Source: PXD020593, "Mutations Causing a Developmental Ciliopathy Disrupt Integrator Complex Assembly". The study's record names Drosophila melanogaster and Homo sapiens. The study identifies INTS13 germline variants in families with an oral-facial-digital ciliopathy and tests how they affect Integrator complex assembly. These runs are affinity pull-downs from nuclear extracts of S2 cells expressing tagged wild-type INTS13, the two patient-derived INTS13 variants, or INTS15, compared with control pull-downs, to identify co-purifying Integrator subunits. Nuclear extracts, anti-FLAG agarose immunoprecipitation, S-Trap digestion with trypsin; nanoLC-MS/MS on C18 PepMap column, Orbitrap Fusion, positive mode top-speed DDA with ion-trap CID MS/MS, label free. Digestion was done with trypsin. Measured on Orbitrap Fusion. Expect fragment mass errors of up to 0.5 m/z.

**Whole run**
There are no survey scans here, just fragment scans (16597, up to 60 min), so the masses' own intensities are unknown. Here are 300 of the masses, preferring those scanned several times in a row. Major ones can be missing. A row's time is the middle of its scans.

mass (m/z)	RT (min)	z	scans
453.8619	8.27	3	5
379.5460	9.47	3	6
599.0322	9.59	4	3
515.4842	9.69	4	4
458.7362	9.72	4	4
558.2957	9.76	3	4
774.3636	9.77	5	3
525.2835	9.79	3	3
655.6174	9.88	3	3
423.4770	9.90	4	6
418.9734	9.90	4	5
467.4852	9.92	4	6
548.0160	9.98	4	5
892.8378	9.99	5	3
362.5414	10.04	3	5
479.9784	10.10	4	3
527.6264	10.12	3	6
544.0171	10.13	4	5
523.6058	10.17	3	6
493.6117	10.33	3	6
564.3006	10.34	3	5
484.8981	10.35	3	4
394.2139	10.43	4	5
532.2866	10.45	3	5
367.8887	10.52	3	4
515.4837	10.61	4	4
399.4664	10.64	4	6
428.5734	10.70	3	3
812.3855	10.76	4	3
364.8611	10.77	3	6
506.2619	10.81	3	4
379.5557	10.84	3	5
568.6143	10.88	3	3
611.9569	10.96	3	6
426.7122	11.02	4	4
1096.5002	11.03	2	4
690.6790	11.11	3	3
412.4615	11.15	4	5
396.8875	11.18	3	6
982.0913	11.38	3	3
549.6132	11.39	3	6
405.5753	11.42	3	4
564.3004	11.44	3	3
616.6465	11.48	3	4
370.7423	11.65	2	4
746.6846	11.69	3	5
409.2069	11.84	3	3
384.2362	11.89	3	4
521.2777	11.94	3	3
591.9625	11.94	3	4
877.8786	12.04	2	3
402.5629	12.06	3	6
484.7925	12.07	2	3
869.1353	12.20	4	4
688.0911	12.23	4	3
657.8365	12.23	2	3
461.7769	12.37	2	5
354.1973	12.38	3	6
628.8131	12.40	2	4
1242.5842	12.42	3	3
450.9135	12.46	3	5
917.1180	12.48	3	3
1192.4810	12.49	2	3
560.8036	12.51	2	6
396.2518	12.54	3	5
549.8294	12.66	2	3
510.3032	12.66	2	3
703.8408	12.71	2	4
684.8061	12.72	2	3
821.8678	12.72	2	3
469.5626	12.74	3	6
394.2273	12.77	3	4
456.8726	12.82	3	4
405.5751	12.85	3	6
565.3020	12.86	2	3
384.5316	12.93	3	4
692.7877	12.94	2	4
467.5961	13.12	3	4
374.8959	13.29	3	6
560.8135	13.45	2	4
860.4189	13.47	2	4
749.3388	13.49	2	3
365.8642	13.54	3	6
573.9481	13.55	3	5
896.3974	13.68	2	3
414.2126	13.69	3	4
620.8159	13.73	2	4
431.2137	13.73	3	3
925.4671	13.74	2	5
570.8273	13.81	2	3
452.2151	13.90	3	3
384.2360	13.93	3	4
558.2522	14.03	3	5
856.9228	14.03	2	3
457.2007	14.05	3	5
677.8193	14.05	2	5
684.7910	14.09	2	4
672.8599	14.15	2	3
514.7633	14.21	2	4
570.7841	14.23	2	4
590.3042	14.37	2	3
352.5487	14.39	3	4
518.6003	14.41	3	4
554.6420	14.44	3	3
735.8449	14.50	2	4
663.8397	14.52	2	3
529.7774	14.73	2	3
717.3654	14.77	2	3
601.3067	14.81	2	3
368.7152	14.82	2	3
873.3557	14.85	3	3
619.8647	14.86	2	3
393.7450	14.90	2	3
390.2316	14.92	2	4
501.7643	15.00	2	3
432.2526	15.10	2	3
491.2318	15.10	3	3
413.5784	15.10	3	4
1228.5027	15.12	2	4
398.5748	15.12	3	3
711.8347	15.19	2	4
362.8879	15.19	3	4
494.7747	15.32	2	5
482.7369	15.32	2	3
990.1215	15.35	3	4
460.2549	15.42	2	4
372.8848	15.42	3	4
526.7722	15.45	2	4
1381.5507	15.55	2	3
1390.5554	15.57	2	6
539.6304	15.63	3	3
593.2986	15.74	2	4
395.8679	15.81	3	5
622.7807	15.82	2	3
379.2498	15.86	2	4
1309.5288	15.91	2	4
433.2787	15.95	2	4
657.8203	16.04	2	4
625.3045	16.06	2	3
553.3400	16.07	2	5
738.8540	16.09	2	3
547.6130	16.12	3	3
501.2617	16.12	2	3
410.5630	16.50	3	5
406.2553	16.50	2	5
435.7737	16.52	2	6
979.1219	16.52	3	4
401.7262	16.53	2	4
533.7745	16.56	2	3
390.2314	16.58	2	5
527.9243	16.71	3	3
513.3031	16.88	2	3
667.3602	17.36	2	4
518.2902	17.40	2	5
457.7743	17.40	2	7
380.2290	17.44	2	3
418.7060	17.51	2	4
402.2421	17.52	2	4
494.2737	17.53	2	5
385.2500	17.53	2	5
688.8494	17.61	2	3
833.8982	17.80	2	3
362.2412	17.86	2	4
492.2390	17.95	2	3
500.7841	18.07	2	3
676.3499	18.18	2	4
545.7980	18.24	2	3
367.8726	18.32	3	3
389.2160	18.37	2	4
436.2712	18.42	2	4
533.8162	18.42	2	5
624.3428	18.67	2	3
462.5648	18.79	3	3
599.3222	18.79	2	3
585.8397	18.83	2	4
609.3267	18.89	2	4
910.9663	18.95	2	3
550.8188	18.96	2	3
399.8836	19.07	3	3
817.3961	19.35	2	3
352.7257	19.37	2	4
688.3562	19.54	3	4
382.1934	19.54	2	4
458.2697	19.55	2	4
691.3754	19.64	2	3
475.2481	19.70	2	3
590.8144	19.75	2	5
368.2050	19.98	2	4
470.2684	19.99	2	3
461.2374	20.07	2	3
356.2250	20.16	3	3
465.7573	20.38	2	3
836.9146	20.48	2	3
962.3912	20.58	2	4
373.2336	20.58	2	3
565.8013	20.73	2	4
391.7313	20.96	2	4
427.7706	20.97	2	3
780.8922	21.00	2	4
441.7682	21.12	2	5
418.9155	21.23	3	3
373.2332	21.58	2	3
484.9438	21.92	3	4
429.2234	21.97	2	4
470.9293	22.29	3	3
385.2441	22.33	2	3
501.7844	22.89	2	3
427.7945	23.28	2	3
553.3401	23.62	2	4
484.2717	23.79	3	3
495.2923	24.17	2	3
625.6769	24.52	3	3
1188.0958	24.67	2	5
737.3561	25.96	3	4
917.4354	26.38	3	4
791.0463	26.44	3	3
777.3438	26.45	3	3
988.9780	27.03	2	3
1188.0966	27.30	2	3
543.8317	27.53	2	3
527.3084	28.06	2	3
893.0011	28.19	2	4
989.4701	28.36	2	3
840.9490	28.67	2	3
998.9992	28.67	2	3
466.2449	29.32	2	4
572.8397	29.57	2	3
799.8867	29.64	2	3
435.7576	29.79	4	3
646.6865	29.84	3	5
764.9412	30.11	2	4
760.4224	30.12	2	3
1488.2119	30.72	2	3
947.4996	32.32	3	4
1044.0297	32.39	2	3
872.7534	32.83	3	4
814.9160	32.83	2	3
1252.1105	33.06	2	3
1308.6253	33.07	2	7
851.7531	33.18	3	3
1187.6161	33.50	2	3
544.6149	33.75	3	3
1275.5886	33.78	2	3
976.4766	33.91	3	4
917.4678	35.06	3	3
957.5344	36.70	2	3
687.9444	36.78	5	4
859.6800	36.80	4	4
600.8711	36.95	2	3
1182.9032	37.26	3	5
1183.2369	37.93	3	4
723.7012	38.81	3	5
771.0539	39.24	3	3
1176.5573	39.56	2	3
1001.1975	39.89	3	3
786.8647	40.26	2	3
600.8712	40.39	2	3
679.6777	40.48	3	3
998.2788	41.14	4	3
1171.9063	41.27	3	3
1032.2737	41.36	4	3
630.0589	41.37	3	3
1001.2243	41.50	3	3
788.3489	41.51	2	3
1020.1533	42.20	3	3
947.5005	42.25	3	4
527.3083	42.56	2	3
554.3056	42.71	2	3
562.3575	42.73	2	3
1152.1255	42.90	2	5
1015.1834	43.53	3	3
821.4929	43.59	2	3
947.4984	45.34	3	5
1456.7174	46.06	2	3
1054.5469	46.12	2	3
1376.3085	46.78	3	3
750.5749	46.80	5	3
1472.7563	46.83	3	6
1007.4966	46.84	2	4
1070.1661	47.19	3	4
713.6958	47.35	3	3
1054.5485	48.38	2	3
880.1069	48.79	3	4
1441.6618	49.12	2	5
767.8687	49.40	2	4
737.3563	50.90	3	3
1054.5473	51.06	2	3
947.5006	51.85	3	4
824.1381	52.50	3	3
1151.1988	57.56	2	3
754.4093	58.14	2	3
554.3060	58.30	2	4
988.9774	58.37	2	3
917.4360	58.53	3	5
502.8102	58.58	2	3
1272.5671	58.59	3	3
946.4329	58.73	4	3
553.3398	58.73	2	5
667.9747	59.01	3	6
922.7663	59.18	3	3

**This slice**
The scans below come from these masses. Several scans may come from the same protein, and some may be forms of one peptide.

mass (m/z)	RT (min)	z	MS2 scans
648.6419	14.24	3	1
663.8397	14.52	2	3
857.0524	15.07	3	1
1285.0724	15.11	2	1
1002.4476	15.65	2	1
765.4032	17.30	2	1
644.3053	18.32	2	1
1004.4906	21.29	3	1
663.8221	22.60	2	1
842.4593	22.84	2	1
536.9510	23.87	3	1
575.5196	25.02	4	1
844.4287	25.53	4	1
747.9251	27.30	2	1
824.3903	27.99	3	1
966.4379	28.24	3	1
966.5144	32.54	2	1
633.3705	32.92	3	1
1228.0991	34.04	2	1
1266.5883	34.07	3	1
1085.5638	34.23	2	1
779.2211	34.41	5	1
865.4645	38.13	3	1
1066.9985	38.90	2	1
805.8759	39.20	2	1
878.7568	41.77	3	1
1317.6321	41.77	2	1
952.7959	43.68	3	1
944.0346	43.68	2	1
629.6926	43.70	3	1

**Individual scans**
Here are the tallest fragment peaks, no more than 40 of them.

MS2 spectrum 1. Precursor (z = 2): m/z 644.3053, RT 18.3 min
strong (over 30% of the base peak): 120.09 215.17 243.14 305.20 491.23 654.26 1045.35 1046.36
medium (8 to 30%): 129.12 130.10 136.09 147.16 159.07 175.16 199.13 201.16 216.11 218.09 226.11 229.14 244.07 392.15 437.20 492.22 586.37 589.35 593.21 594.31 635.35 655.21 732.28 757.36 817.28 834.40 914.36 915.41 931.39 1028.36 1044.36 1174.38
Proposed sequence: LENNYYWSAK
Confidence: 0.99
Next best: -
Annotated peaks: y1 at 147.16, y2 at 218.09, y3 at 305.20, y4 at 491.23, y5 at 654.26, y6 at 817.28, y7 at 931.39, y8 at 1045.35, y9 at 1174.38, b2 at 243.14, y1-H2O at 129.12, y2-NH3 at 201.16, y7-NH3 at 914.36, y8-NH3 at 1028.36, a2 at 215.17, precursor-H2O++ at 635.35, imm Y at 136.09, imm W at 159.07, y4 13C at 492.22, y5 13C at 655.21, y8 13C at 1046.36

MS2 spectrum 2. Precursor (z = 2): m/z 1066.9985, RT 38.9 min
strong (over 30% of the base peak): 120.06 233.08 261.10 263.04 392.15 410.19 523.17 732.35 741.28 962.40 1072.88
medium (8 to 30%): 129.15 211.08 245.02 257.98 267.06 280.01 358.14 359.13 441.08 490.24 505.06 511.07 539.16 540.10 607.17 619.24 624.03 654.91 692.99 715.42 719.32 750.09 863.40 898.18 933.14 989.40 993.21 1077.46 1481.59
Proposed sequence: IFFDEPC[Carbamidomethyl]FDTELEMVLK
Confidence: 0.99
Next best: -
Annotated peaks: y4 at 490.24, y5 at 619.24, y6 at 732.35, y8 at 962.40, y9 at 1077.46, y9++ at 539.16, y11++ at 692.99, y12 at 1481.59, y12++ at 741.28, y14++ at 863.40, b2 at 261.10, b4 at 523.17, y6-NH3 at 715.42, b4-H2O at 505.06, a2 at 233.08, imm F at 120.06

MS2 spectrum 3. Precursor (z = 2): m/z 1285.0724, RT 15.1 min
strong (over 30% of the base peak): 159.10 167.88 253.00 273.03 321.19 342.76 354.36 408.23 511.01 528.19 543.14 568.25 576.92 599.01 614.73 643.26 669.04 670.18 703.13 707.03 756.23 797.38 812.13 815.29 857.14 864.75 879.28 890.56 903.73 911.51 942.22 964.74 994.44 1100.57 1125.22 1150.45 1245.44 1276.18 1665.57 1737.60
Proposed sequence: NASSWSSLASANSPQSHTSSSSSSSK
Confidence: 0.90
Next best: -
Annotated peaks: y3 at 321.19, y4 at 408.23, y7 at 669.04, y8 at 756.23, y9 at 857.14, y10 at 994.44, y17 at 1665.57, b3 at 273.03, b2-H2O at 167.88, b5-H2O at 528.19, b7-NH3 at 703.13, b8-H2O at 815.29, b13-H2O at 1245.44, precursor-H2O++ at 1276.18, imm W at 159.10

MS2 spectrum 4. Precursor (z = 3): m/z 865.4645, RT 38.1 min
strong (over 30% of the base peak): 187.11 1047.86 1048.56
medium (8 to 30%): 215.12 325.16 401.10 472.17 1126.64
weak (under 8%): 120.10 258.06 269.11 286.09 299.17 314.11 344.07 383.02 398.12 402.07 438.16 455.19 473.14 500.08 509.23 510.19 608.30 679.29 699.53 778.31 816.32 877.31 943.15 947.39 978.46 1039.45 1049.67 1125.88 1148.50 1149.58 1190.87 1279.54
Proposed sequence: DVEGVPLNLAVAHMGITVFQNITR
Confidence: 0.90
Next best: -
Annotated peaks: y6 at 778.31, y8 at 978.46, y10 at 1148.50, y11 at 1279.54, y17++ at 943.15, y19++ at 1048.56, y22++ at 1190.87, b2 at 215.12, b3 at 344.07, b4 at 401.10, b5 at 500.08, y2-H2O at 258.06, b4-H2O at 383.02, a2 at 187.11, a5 at 472.17, imm F at 120.10, b4 13C at 402.07, y10 13C at 1149.58

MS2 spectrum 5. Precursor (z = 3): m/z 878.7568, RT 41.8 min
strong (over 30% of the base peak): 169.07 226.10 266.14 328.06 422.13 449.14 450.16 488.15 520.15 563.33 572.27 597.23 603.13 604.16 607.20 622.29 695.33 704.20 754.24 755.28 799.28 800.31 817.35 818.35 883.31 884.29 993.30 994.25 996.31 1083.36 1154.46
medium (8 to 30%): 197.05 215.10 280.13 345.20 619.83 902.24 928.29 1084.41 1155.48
Proposed sequence: [Gln->pyro-Glu]-QIPQFDDPVEQSLASLEFSAGSTGK
Confidence: 0.90
Next best: -
Annotated peaks: y5 at 449.14, y6 at 520.15, y7 at 607.20, y8 at 754.24, y9 at 883.31, y10 at 996.31, y11 at 1083.36, y12 at 1154.46, b5 at 597.23, a2 at 197.05, y9 13C at 884.29, y11 13C at 1084.41, y12 13C at 1155.48

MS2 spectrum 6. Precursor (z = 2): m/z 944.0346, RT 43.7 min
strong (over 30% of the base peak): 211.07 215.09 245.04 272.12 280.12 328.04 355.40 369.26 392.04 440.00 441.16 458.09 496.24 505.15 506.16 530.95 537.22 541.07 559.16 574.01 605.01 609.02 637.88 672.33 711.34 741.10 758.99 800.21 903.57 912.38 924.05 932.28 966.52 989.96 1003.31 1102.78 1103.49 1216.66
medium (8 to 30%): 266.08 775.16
Proposed sequence: SAITEGLIGILSQVLMNK
Confidence: 0.90
Next best: -
Annotated peaks: y3 at 392.04, y4 at 505.15, y8 at 932.28, y10 at 1102.78, b3 at 272.12, b6 at 559.16, b7 at 672.33, b6-H2O at 541.07

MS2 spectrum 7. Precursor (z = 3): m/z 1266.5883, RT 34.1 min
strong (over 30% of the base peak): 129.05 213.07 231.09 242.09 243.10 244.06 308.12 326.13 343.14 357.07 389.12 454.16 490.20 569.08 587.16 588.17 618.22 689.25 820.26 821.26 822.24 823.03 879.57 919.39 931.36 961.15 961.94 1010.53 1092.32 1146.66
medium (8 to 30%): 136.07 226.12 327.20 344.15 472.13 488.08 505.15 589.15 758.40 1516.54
Proposed sequence: ETIQDFNTMFNNC[Carbamidomethyl]YVYNKPGEDVVVMAQTLEK
Confidence: 0.99
Next best: -
Annotated peaks: y3 at 389.12, y4 at 490.20, y5 at 618.22, y6 at 689.25, y7 at 820.26, y8 at 919.39, y14++ at 758.40, y16++ at 879.57, y17++ at 961.15, y18++ at 1010.53, y19++ at 1092.32, b2 at 231.09, b4 at 472.13, b5 at 587.16, y1-H2O at 129.05, b4-H2O at 454.16, b8-H2O at 931.36, imm Y at 136.07, y7 13C at 821.26

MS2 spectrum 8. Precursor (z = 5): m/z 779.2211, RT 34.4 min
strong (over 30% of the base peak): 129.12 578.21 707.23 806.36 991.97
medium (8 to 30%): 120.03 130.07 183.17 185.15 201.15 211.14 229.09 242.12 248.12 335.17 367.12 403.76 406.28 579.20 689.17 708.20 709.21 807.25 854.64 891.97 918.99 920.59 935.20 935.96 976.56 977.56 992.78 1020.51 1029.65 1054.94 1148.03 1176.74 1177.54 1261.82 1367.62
Proposed sequence: LKPLPLETVRPFVFESVVLADHADELGLVEGDASTK
Confidence: 0.90
Next best: -
Annotated peaks: y2 at 248.12, y3 at 335.17, y4 at 406.28, y6 at 578.21, y7 at 707.23, y8 at 806.36, y8++ at 403.76, y10 at 976.56, y20++ at 1020.51, b2 at 242.12, b25+++ at 935.20, b27+++ at 991.97, b28+++ at 1029.65, y1-H2O at 129.12, y7-H2O at 689.17, imm F at 120.03, y6 13C at 579.20, y7 13C at 708.20, y8 13C at 807.25

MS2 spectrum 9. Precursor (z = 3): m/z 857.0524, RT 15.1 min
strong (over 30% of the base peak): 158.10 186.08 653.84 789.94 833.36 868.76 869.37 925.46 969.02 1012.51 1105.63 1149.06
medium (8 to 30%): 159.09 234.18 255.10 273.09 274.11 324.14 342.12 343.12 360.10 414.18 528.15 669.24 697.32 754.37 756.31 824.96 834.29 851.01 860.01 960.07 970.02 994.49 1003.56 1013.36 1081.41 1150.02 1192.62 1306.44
Same neutral mass as scan 3, in a different charge state and at about the same time. Shared peaks include that scan's b3, y7 and y8.
Proposed sequence: NASSWSSLASANSPQSHTSSSSSSSK
Confidence: 0.99
Next best: -
Annotated peaks: y2 at 234.18, y7 at 669.24, y8 at 756.31, y11 at 1081.41, y13 at 1306.44, y13++ at 653.84, y14++ at 697.32, y15++ at 754.37, y16++ at 789.94, y18++ at 868.76, y19++ at 925.46, y20++ at 969.02, y21++ at 1012.51, y22++ at 1105.63, y23++ at 1149.06, y24++ at 1192.62, b2 at 186.08, b3 at 273.09, b4 at 360.10, y18-H2O++ at 860.01, y20-H2O++ at 960.07, y21-H2O++ at 1003.56, b3-H2O at 255.10, b4-H2O at 342.12, b5-H2O at 528.15, a2 at 158.10, b8 or y17++ at 833.36, y10 or b20++ at 994.49, precursor-H2O+++ at 851.01

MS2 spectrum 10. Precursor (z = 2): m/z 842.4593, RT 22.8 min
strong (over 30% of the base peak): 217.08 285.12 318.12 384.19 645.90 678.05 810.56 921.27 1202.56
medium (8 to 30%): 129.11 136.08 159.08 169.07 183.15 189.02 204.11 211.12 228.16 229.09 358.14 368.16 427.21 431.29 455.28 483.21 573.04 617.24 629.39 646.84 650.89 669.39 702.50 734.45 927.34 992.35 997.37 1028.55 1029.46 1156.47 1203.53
Proposed sequence: AAATAAAQTANLAAALQR
Confidence: 0.60
Next best: something else, 0.40
Annotated peaks: y6 at 629.39, y9 at 927.34, y10 at 1028.55, y11 at 1156.47, y2-H2O at 285.12, b5-H2O at 368.16, b10-H2O at 810.56, a5 at 358.14

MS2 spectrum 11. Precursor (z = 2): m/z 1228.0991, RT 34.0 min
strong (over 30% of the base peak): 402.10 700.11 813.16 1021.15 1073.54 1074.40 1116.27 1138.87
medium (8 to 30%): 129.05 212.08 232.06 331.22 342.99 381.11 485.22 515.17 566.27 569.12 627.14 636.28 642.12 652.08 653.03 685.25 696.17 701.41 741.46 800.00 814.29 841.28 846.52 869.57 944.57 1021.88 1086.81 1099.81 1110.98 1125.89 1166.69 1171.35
Proposed sequence: IGEDPN[Deamidated]GEPNNLMPYIAQVAVGR
Confidence: 0.70
Next best: IGEDPNGEPNN[Deamidated]LMPYIAQVAVGR, 0.10; something else, 0.20
Annotated peaks for the first candidate: y2 at 232.06, y3 at 331.22, y4 at 402.10, y7 at 700.11, y10 at 1073.54, y19++ at 1021.15, y22++ at 1171.35, b6 at 627.14, b8 at 813.16, y10 13C at 1074.40

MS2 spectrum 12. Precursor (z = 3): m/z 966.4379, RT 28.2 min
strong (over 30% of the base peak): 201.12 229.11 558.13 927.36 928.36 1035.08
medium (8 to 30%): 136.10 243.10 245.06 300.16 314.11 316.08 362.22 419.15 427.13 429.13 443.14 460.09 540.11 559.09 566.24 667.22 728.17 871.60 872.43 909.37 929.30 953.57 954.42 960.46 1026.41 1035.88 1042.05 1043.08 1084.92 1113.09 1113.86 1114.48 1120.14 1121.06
Proposed sequence: not identified

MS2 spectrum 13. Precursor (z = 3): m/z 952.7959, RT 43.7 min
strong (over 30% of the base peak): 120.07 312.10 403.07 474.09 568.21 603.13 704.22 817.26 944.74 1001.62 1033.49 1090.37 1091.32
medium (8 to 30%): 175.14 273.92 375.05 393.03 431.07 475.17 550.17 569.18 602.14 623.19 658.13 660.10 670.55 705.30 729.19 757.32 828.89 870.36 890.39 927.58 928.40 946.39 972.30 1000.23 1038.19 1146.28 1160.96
Proposed sequence: EGSFFPGFEVAGVIESLGSEITEANNR
Confidence: 0.90
Next best: -
Annotated peaks: y1 at 175.14, y3 at 403.07, y4 at 474.09, y5 at 603.13, y6 at 704.22, y7 at 817.26, y8 at 946.39, y9 at 1033.49, y10 at 1090.37, y11++ at 602.14, b3 at 273.92, b5 at 568.21, y8-H2O at 928.40, b5-H2O at 550.17, a4 at 393.03, imm F at 120.07, y6 13C at 705.30, y10 13C at 1091.32

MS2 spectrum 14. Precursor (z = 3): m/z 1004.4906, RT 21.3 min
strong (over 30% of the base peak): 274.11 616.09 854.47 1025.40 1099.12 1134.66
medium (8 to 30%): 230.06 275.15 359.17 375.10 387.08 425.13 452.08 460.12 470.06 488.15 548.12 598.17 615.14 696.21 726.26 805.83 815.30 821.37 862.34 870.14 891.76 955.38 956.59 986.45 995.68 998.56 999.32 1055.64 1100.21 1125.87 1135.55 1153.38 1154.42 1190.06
Proposed sequence: TGDITQQASNNVAASSITVQSENFSADKK
Confidence: 0.99
Next best: -
Annotated peaks: y2 at 275.15, y5 at 548.12, y9 at 1025.40, y10 at 1153.38, y17++ at 891.76, y20++ at 1055.64, y21++ at 1099.12, y22++ at 1134.66, b3 at 274.11, b4 at 387.08, b5 at 488.15, b6 at 616.09, b8 at 815.30, b6-H2O at 598.17, b7-H2O at 726.26, b10-NH3 at 999.32, a5 at 460.12, b5-H2O or y8++ at 470.06, y10 13C at 1154.42

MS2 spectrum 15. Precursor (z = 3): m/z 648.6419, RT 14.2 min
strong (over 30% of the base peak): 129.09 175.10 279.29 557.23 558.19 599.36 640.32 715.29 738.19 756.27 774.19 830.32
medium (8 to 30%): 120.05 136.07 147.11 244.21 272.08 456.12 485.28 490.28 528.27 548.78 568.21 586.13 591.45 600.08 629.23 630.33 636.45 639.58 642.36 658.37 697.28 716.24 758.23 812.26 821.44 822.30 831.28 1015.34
Proposed sequence: M[Oxidation]THSLSTPSGVDGTPSTPR
Confidence: 0.99
Next best: -
Annotated peaks: y1 at 175.10, y2 at 272.08, y5 at 557.23, y5++ at 279.29, y6 at 658.37, y7 at 715.29, y8 at 830.32, y13++ at 636.45, b7 at 774.19, b10 at 1015.34, y7-H2O at 697.28, y8-H2O at 812.26, y11-H2O++ at 528.27, b5-H2O at 568.21, b7-H2O at 756.27, b11-H2O++ at 548.78, a1 at 120.05, y9-H2O++ or b4-NH3 at 456.12, b5 or y12++ at 586.13, y7 13C at 716.24, y8 13C at 831.28

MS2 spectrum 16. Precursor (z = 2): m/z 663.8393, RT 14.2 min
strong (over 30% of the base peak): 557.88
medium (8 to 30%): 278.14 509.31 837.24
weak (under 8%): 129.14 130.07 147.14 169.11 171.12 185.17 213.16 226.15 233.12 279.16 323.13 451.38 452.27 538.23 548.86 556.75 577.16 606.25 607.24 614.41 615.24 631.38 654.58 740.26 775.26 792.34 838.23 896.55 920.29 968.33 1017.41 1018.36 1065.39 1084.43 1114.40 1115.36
Proposed sequence: VLPPQQSPSDMK
Confidence: 0.99
Next best: -
Annotated peaks: y1 at 147.14, y2 at 278.14, y5 at 577.16, y9 at 1017.41, y9++ at 509.31, y10 at 1114.40, y10++ at 557.88, y11++ at 614.41, b2 at 213.16, y1-H2O at 129.14, y10-H2O++ at 548.86, a2 at 185.17, y9 13C at 1018.36, y10 13C at 1115.36

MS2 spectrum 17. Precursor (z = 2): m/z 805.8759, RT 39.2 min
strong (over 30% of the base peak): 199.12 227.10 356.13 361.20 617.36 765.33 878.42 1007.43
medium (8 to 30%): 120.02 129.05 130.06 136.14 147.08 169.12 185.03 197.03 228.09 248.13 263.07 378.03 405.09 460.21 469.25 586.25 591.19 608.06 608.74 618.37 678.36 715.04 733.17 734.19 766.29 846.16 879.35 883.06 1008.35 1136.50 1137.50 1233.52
Proposed sequence: C[Pyro-carbamidomethyl]FSPEEISSMVLTK
Confidence: 0.85
Next best: something else, 0.15
Annotated peaks: y1 at 147.08, y2 at 248.13, y3 at 361.20, y4 at 460.21, y5 at 591.19, y6 at 678.36, y7 at 765.33, y8 at 878.42, y9 at 1007.43, y10 at 1136.50, y11 at 1233.52, y11++ at 617.36, b3 at 378.03, b6 at 733.17, b7 at 846.16, y1-H2O at 129.05, y1-NH3 at 130.06, b5-H2O at 586.25, b6-H2O at 715.04, a2 at 263.07, imm F at 120.02, y7 13C at 766.29, y8 13C at 879.35, y9 13C at 1008.35, y10 13C at 1137.50

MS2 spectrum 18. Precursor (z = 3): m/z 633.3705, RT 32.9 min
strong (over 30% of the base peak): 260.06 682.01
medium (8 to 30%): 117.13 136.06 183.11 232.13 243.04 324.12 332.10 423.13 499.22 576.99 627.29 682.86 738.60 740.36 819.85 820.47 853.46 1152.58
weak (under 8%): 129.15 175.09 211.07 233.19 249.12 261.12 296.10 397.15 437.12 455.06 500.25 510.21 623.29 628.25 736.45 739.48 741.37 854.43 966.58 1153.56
Proposed sequence: VC[Carbamidomethyl]YLPIGELLLKPLNR
Confidence: 0.99
Next best: -
Annotated peaks: y1 at 175.09, y4 at 499.22, y5 at 627.29, y6 at 740.36, y7 at 853.46, y8 at 966.58, y10 at 1152.58, y10++ at 576.99, y12++ at 682.01, y12+++ at 455.06, y13++ at 738.60, y14++ at 820.47, b2 at 260.06, b3 at 423.13, b2-NH3 at 243.04, a2 at 232.13, imm Y at 136.06, y4 13C at 500.25, y5 13C at 628.25, y6 13C at 741.37, y7 13C at 854.43, y10 13C at 1153.56

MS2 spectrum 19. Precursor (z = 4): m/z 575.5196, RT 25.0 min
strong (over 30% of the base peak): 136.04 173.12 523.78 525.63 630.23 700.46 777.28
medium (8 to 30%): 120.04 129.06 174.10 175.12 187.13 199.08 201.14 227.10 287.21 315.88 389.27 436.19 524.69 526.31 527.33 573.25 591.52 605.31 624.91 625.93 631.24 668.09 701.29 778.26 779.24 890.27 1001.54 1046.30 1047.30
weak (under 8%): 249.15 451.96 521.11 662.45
Proposed sequence: SLPESNRDTMDYIFGHFNR
Confidence: 0.99
Next best: -
Annotated peaks: y1 at 175.12, y3 at 436.19, y4 at 573.25, y4++ at 287.21, y5 at 630.23, y5++ at 315.88, y6 at 777.28, y6++ at 389.27, y7 at 890.27, y8++ at 527.33, y15+++ at 624.91, y16++ at 1001.54, y16+++ at 668.09, b2 at 201.14, a2 at 173.12, y17+++ or y11++ at 700.46, imm F at 120.04, imm Y at 136.04, y5 13C at 631.24, y6 13C at 778.26

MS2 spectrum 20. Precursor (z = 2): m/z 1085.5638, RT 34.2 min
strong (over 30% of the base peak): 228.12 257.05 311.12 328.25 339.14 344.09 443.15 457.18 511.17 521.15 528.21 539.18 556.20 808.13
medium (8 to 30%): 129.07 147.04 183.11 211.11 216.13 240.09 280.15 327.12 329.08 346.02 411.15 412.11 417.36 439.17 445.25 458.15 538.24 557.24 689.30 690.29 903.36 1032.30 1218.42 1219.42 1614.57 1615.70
Proposed sequence: LSQQVPLWSVEDVQEWVK
Confidence: 0.90
Next best: -
Annotated peaks: y1 at 147.04, y5 at 689.30, y7 at 903.36, y8 at 1032.30, y10 at 1218.42, y13 at 1614.57, y13++ at 808.13, b3 at 329.08, b4 at 457.18, b5 at 556.20, y1-H2O at 129.07, y2-H2O at 228.12, b2-H2O at 183.11, b3-H2O at 311.12, b4-H2O at 439.17, b5-H2O at 538.24, b5-NH3 at 539.18, a5 at 528.21, b4 13C at 458.15, b5 13C at 557.24, y10 13C at 1219.42, y13 13C at 1615.70

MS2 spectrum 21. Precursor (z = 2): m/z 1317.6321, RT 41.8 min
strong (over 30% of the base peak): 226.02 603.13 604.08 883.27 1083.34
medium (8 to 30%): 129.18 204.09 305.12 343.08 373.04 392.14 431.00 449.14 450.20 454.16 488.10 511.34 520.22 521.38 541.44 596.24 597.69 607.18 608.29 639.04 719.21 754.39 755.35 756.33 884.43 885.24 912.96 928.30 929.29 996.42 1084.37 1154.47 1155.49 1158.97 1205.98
Same neutral mass as scan 5, in a different charge state and at about the same time. Shared peaks include that scan's y5, y6, y7, y8, y9, y10, y11 and y12.
Proposed sequence: [Gln->pyro-Glu]-QIPQFDDPVEQSLASLEFSAGSTGK
Confidence: 0.99
Next best: -
Annotated peaks: y2 at 204.09, y4 at 392.14, y5 at 449.14, y6 at 520.22, y7 at 607.18, y8 at 754.39, y9 at 883.27, y10 at 996.42, y11 at 1083.34, y12 at 1154.47, y23++ at 1205.98, b4 at 450.20, y3 or b3-NH3 at 305.12, y9 13C at 884.43, y11 13C at 1084.37

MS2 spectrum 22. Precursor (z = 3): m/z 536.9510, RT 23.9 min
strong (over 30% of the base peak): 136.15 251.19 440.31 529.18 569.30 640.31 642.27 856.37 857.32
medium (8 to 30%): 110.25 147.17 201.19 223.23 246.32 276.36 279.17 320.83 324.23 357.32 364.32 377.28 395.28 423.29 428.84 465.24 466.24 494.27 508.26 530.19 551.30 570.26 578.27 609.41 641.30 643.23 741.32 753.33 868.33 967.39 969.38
Proposed sequence: DYIHIVDLAEGHVK
Confidence: 0.99
Next best: -
Annotated peaks: y1 at 147.17, y4 at 440.31, y5 at 569.30, y6 at 640.31, y6++ at 320.83, y7 at 753.33, y7++ at 377.28, y8 at 868.33, y9 at 967.39, y11++ at 609.41, b2 at 279.17, b4 at 529.18, b5 at 642.27, b6 at 741.32, b7 at 856.37, b7++ at 428.84, b8 at 969.38, y5-H2O at 551.30, a2 at 251.19, imm Y at 136.15, b4 13C at 530.19, y5 13C at 570.26, y6 13C at 641.30, b5 13C at 643.23, b7 13C at 857.32

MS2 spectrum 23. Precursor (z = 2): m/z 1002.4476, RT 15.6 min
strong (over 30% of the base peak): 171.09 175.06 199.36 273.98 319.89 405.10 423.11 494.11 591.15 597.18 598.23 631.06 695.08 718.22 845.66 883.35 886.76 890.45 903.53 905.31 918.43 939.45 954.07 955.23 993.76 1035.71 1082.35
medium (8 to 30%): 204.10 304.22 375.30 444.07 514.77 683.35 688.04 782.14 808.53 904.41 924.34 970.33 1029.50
Proposed sequence: VVTDGFSSEQATSNSAEM[Oxidation]K
Confidence: 0.90
Next best: -
Annotated peaks: y3 at 423.11, y4 at 494.11, y6 at 695.08, y7 at 782.14, y8 at 883.35, y9 at 954.07, y10 at 1082.35, y17++ at 903.53, b7-H2O at 688.04, a2 at 171.09, a5 at 444.07, precursor-H2O++ at 993.76, y9 13C at 955.23

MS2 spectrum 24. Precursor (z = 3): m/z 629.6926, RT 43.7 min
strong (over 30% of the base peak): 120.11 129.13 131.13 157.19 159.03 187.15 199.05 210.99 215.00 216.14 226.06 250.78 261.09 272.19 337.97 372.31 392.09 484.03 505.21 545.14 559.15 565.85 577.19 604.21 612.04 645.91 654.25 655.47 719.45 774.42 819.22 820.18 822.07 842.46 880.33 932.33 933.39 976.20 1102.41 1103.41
The same neutral mass as scan 6, at another charge and at about the same time. Shared peaks include that scan's b3, b6, y3, y4, y8 and y10.
Proposed sequence: SAITEGLIGILSQVLMNK
Confidence: 0.99
Next best: -
Annotated peaks: y2 at 261.09, y3 at 392.09, y4 at 505.21, y5 at 604.21, y7 at 819.22, y8 at 932.33, y10 at 1102.41, b2 at 159.03, b3 at 272.19, b6 at 559.15, b9 at 842.46, a2 or y2++ at 131.13, y7 13C at 820.18, y10 13C at 1103.41

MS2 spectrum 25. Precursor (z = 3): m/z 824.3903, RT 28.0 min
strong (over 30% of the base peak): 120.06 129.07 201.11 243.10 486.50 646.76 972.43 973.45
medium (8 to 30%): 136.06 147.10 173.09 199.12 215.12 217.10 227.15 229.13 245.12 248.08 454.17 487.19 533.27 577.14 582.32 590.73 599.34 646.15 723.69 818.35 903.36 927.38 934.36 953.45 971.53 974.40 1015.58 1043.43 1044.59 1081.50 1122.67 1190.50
Proposed sequence: no reliable match

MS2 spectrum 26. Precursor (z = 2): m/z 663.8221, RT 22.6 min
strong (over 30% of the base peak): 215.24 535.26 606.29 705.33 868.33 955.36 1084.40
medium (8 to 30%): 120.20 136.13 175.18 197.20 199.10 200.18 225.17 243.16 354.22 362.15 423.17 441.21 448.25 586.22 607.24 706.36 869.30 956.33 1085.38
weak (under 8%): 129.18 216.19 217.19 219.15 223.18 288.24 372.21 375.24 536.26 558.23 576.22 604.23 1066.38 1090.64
Proposed sequence: ELESYVASC[Carbamidomethyl]LR
Confidence: 0.99
Next best: -
Annotated peaks: y1 at 175.18, y2 at 288.24, y3 at 448.25, y4 at 535.26, y5 at 606.29, y6 at 705.33, y7 at 868.33, y8 at 955.36, y9 at 1084.40, b2 at 243.16, b3 at 372.21, y9-H2O at 1066.38, b2-H2O at 225.17, b3-H2O at 354.22, b4-H2O at 441.21, b5-H2O at 604.23, a2 at 215.24, imm Y at 136.13, y4 13C at 536.26, y5 13C at 607.24, y6 13C at 706.36, y7 13C at 869.30, y8 13C at 956.33, y9 13C at 1085.38

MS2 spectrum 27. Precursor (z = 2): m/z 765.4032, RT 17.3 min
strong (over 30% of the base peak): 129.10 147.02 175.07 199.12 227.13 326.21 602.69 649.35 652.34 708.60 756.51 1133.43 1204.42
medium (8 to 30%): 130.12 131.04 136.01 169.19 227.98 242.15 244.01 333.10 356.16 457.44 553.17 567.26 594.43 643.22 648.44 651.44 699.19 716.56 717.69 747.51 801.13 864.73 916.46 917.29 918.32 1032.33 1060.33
Proposed sequence: ILVATDNHLGYGEK
Confidence: 0.99
Next best: -
Annotated peaks: y1 at 147.02, y3 at 333.10, y5 at 553.17, y8 at 917.29, y9 at 1032.33, y10 at 1133.43, y10++ at 567.26, y11 at 1204.42, y11++ at 602.69, y12++ at 652.34, y13++ at 708.60, b2 at 227.13, b3 at 326.21, y1-H2O at 129.10, y12-H2O++ at 643.22, a2 at 199.12, precursor-H2O++ at 756.51, imm Y at 136.01

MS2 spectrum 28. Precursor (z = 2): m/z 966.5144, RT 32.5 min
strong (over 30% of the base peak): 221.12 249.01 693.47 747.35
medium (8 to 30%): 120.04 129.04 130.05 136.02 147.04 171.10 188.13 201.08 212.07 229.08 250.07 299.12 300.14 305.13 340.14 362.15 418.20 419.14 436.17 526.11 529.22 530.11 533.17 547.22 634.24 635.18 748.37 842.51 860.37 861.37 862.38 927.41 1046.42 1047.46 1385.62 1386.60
Proposed sequence: TFIGQPNQWLLTDLSAK
Confidence: 0.99
Next best: -
Annotated peaks: y1 at 147.04, y3 at 305.13, y4 at 418.20, y5 at 533.17, y6 at 634.24, y7 at 747.35, y8 at 860.37, y9 at 1046.42, y12 at 1385.62, y12++ at 693.47, y15++ at 842.51, b2 at 249.01, b3 at 362.15, b4 at 419.14, b5 at 547.22, y1-H2O at 129.04, b5-H2O at 529.22, a2 at 221.12, imm F at 120.04, y6 13C at 635.18, y8 13C at 861.37, y12 13C at 1386.60

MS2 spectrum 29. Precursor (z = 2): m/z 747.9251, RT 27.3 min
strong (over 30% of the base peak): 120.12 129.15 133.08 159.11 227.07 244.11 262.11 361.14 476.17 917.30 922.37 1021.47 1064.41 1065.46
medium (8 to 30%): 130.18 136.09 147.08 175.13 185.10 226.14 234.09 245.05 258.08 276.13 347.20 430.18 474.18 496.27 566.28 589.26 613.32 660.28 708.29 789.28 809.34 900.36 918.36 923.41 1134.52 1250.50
Proposed sequence: NFVLVLTPDALHR
Confidence: 0.99
Next best: -
Annotated peaks: y1 at 175.13, y4 at 496.27, y6 at 708.29, y7 at 809.34, y8 at 922.37, y9 at 1021.47, y10 at 1134.52, b2 at 262.11, b3 at 361.14, b4 at 474.18, b2-H2O at 244.11, a2 at 234.09, imm F at 120.12, y8 13C at 923.41

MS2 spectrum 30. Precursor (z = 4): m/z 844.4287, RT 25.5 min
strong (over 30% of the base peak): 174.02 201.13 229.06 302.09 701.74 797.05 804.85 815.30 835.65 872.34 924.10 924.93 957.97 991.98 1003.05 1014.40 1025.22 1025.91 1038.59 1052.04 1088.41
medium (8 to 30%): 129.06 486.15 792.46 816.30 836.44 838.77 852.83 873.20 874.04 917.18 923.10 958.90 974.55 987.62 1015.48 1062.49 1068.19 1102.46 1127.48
Proposed sequence: [Acetyl]-MQTTTSQRPVTPGTPDSAHIVIGAAGFVAHER
Confidence: 0.90
Next best: -
Annotated peaks: y7 at 815.30, y10 at 1014.40, y11 at 1127.48, y18++ at 924.10, y19++ at 974.55, y20++ at 1003.05, y21++ at 1052.04, y21+++ at 701.74, y22++ at 1102.46, y25+++ at 852.83, y28+++ at 957.97, y31+++ at 1068.19, b1 at 174.02, b2 at 302.09, b4-H2O at 486.15, a7 at 792.46, y7 13C at 816.30, y10 13C at 1015.48

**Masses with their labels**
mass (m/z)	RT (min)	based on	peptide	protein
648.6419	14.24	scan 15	M[Oxidation]THSLSTPSGVDGTPSTPR	Cdep
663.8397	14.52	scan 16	VLPPQQSPSDMK	fs(1)h
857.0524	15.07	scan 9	NASSWSSLASANSPQSHTSSSSSSSK	fs(1)h
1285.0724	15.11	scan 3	NASSWSSLASANSPQSHTSSSSSSSK	fs(1)h
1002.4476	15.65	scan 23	VVTDGFSSEQATSNSAEM[Oxidation]K	Sarm
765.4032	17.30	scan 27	ILVATDNHLGYGEK	mre11
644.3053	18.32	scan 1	LENNYYWSAK	fs(1)h
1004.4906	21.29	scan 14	TGDITQQASNNVAASSITVQSENFSADKK	Sarm
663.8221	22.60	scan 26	ELESYVASC[Carbamidomethyl]LR	fs(1)h
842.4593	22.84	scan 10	AAATAAAQTANLAAALQR (uncertain)	tai, if the peptide is right
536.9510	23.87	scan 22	DYIHIVDLAEGHVK	Gale
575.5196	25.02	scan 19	SLPESNRDTMDYIFGHFNR	RhoGAP16F
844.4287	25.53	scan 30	[Acetyl]-MQTTTSQRPVTPGTPDSAHIVIGAAGFVAHER	RhoGAP16F
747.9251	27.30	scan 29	NFVLVLTPDALHR	Sarm
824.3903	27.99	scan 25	unknown	-
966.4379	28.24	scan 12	unknown	-
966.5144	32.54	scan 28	TFIGQPNQWLLTDLSAK	RhoGAP16F
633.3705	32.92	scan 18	VC[Carbamidomethyl]YLPIGELLLKPLNR	Cdep
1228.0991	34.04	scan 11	IGEDPN[Deamidated]GEPNNLMPYIAQVAVGR (uncertain)	Gale, if the peptide is right
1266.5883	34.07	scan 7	ETIQDFNTMFNNC[Carbamidomethyl]YVYNKPGEDVVVMAQTLEK	fs(1)h
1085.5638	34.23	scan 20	LSQQVPLWSVEDVQEWVK	Sarm
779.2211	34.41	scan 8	LKPLPLETVRPFVFESVVLADHADELGLVEGDASTK	a variant or close relative of mre11
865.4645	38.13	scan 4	DVEGVPLNLAVAHMGITVFQNITR	Cdep
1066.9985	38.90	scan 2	IFFDEPC[Carbamidomethyl]FDTELEMVLK	RhoGAP16F
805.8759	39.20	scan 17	C[Pyro-carbamidomethyl]FSPEEISSMVLTK	Hsp68
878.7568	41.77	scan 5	[Gln->pyro-Glu]-QIPQFDDPVEQSLASLEFSAGSTGK	fs(1)h
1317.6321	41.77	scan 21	[Gln->pyro-Glu]-QIPQFDDPVEQSLASLEFSAGSTGK	fs(1)h
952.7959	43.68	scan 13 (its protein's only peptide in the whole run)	EGSFFPGFEVAGVIESLGSEITEANNR	Drat (rests on one peptide)
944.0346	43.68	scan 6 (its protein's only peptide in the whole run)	SAITEGLIGILSQVLMNK	mTor (rests on one peptide)
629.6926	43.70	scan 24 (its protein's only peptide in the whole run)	SAITEGLIGILSQVLMNK	mTor (rests on one peptide)

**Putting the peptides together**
- Scans 1, 3, 5, 7, 9, 16, 21 and 26: 6 peptides of Homeotic protein female sterile (fs(1)h, P13709). These scans cover residues 90-131, 1008-1018, 1345-1369, 1599-1610 and 1641-1666 of its 2038 residues.
- Scans 2, 19, 28 and 30: 4 peptides of Rho GTPase activating protein at 16F, isoform E (RhoGAP16F, X2JCF3). These scans cover residues 1-32, 282-298, 388-404 and 414-432 of its 581 residues.
- Scans 4, 15 and 18: 3 peptides of FERM, ARHGEF and pleckstrin domain-containing protein 1 (Cdep, Q2M1E6). These scans cover residues 44-62, 268-291 and 784-799 of its 1167 residues.
- Scans 8 and 27: 2 peptides of Double-strand break repair protein (mre11, Q9XYZ4) or of its close relatives.
- Scans 14, 20, 23 and 29: 4 peptides of NAD(+) hydrolase sarm1 (Sarm, Q6IDD9). These scans cover residues 161-179, 223-251, 683-700 and 893-905 of its 1360 residues.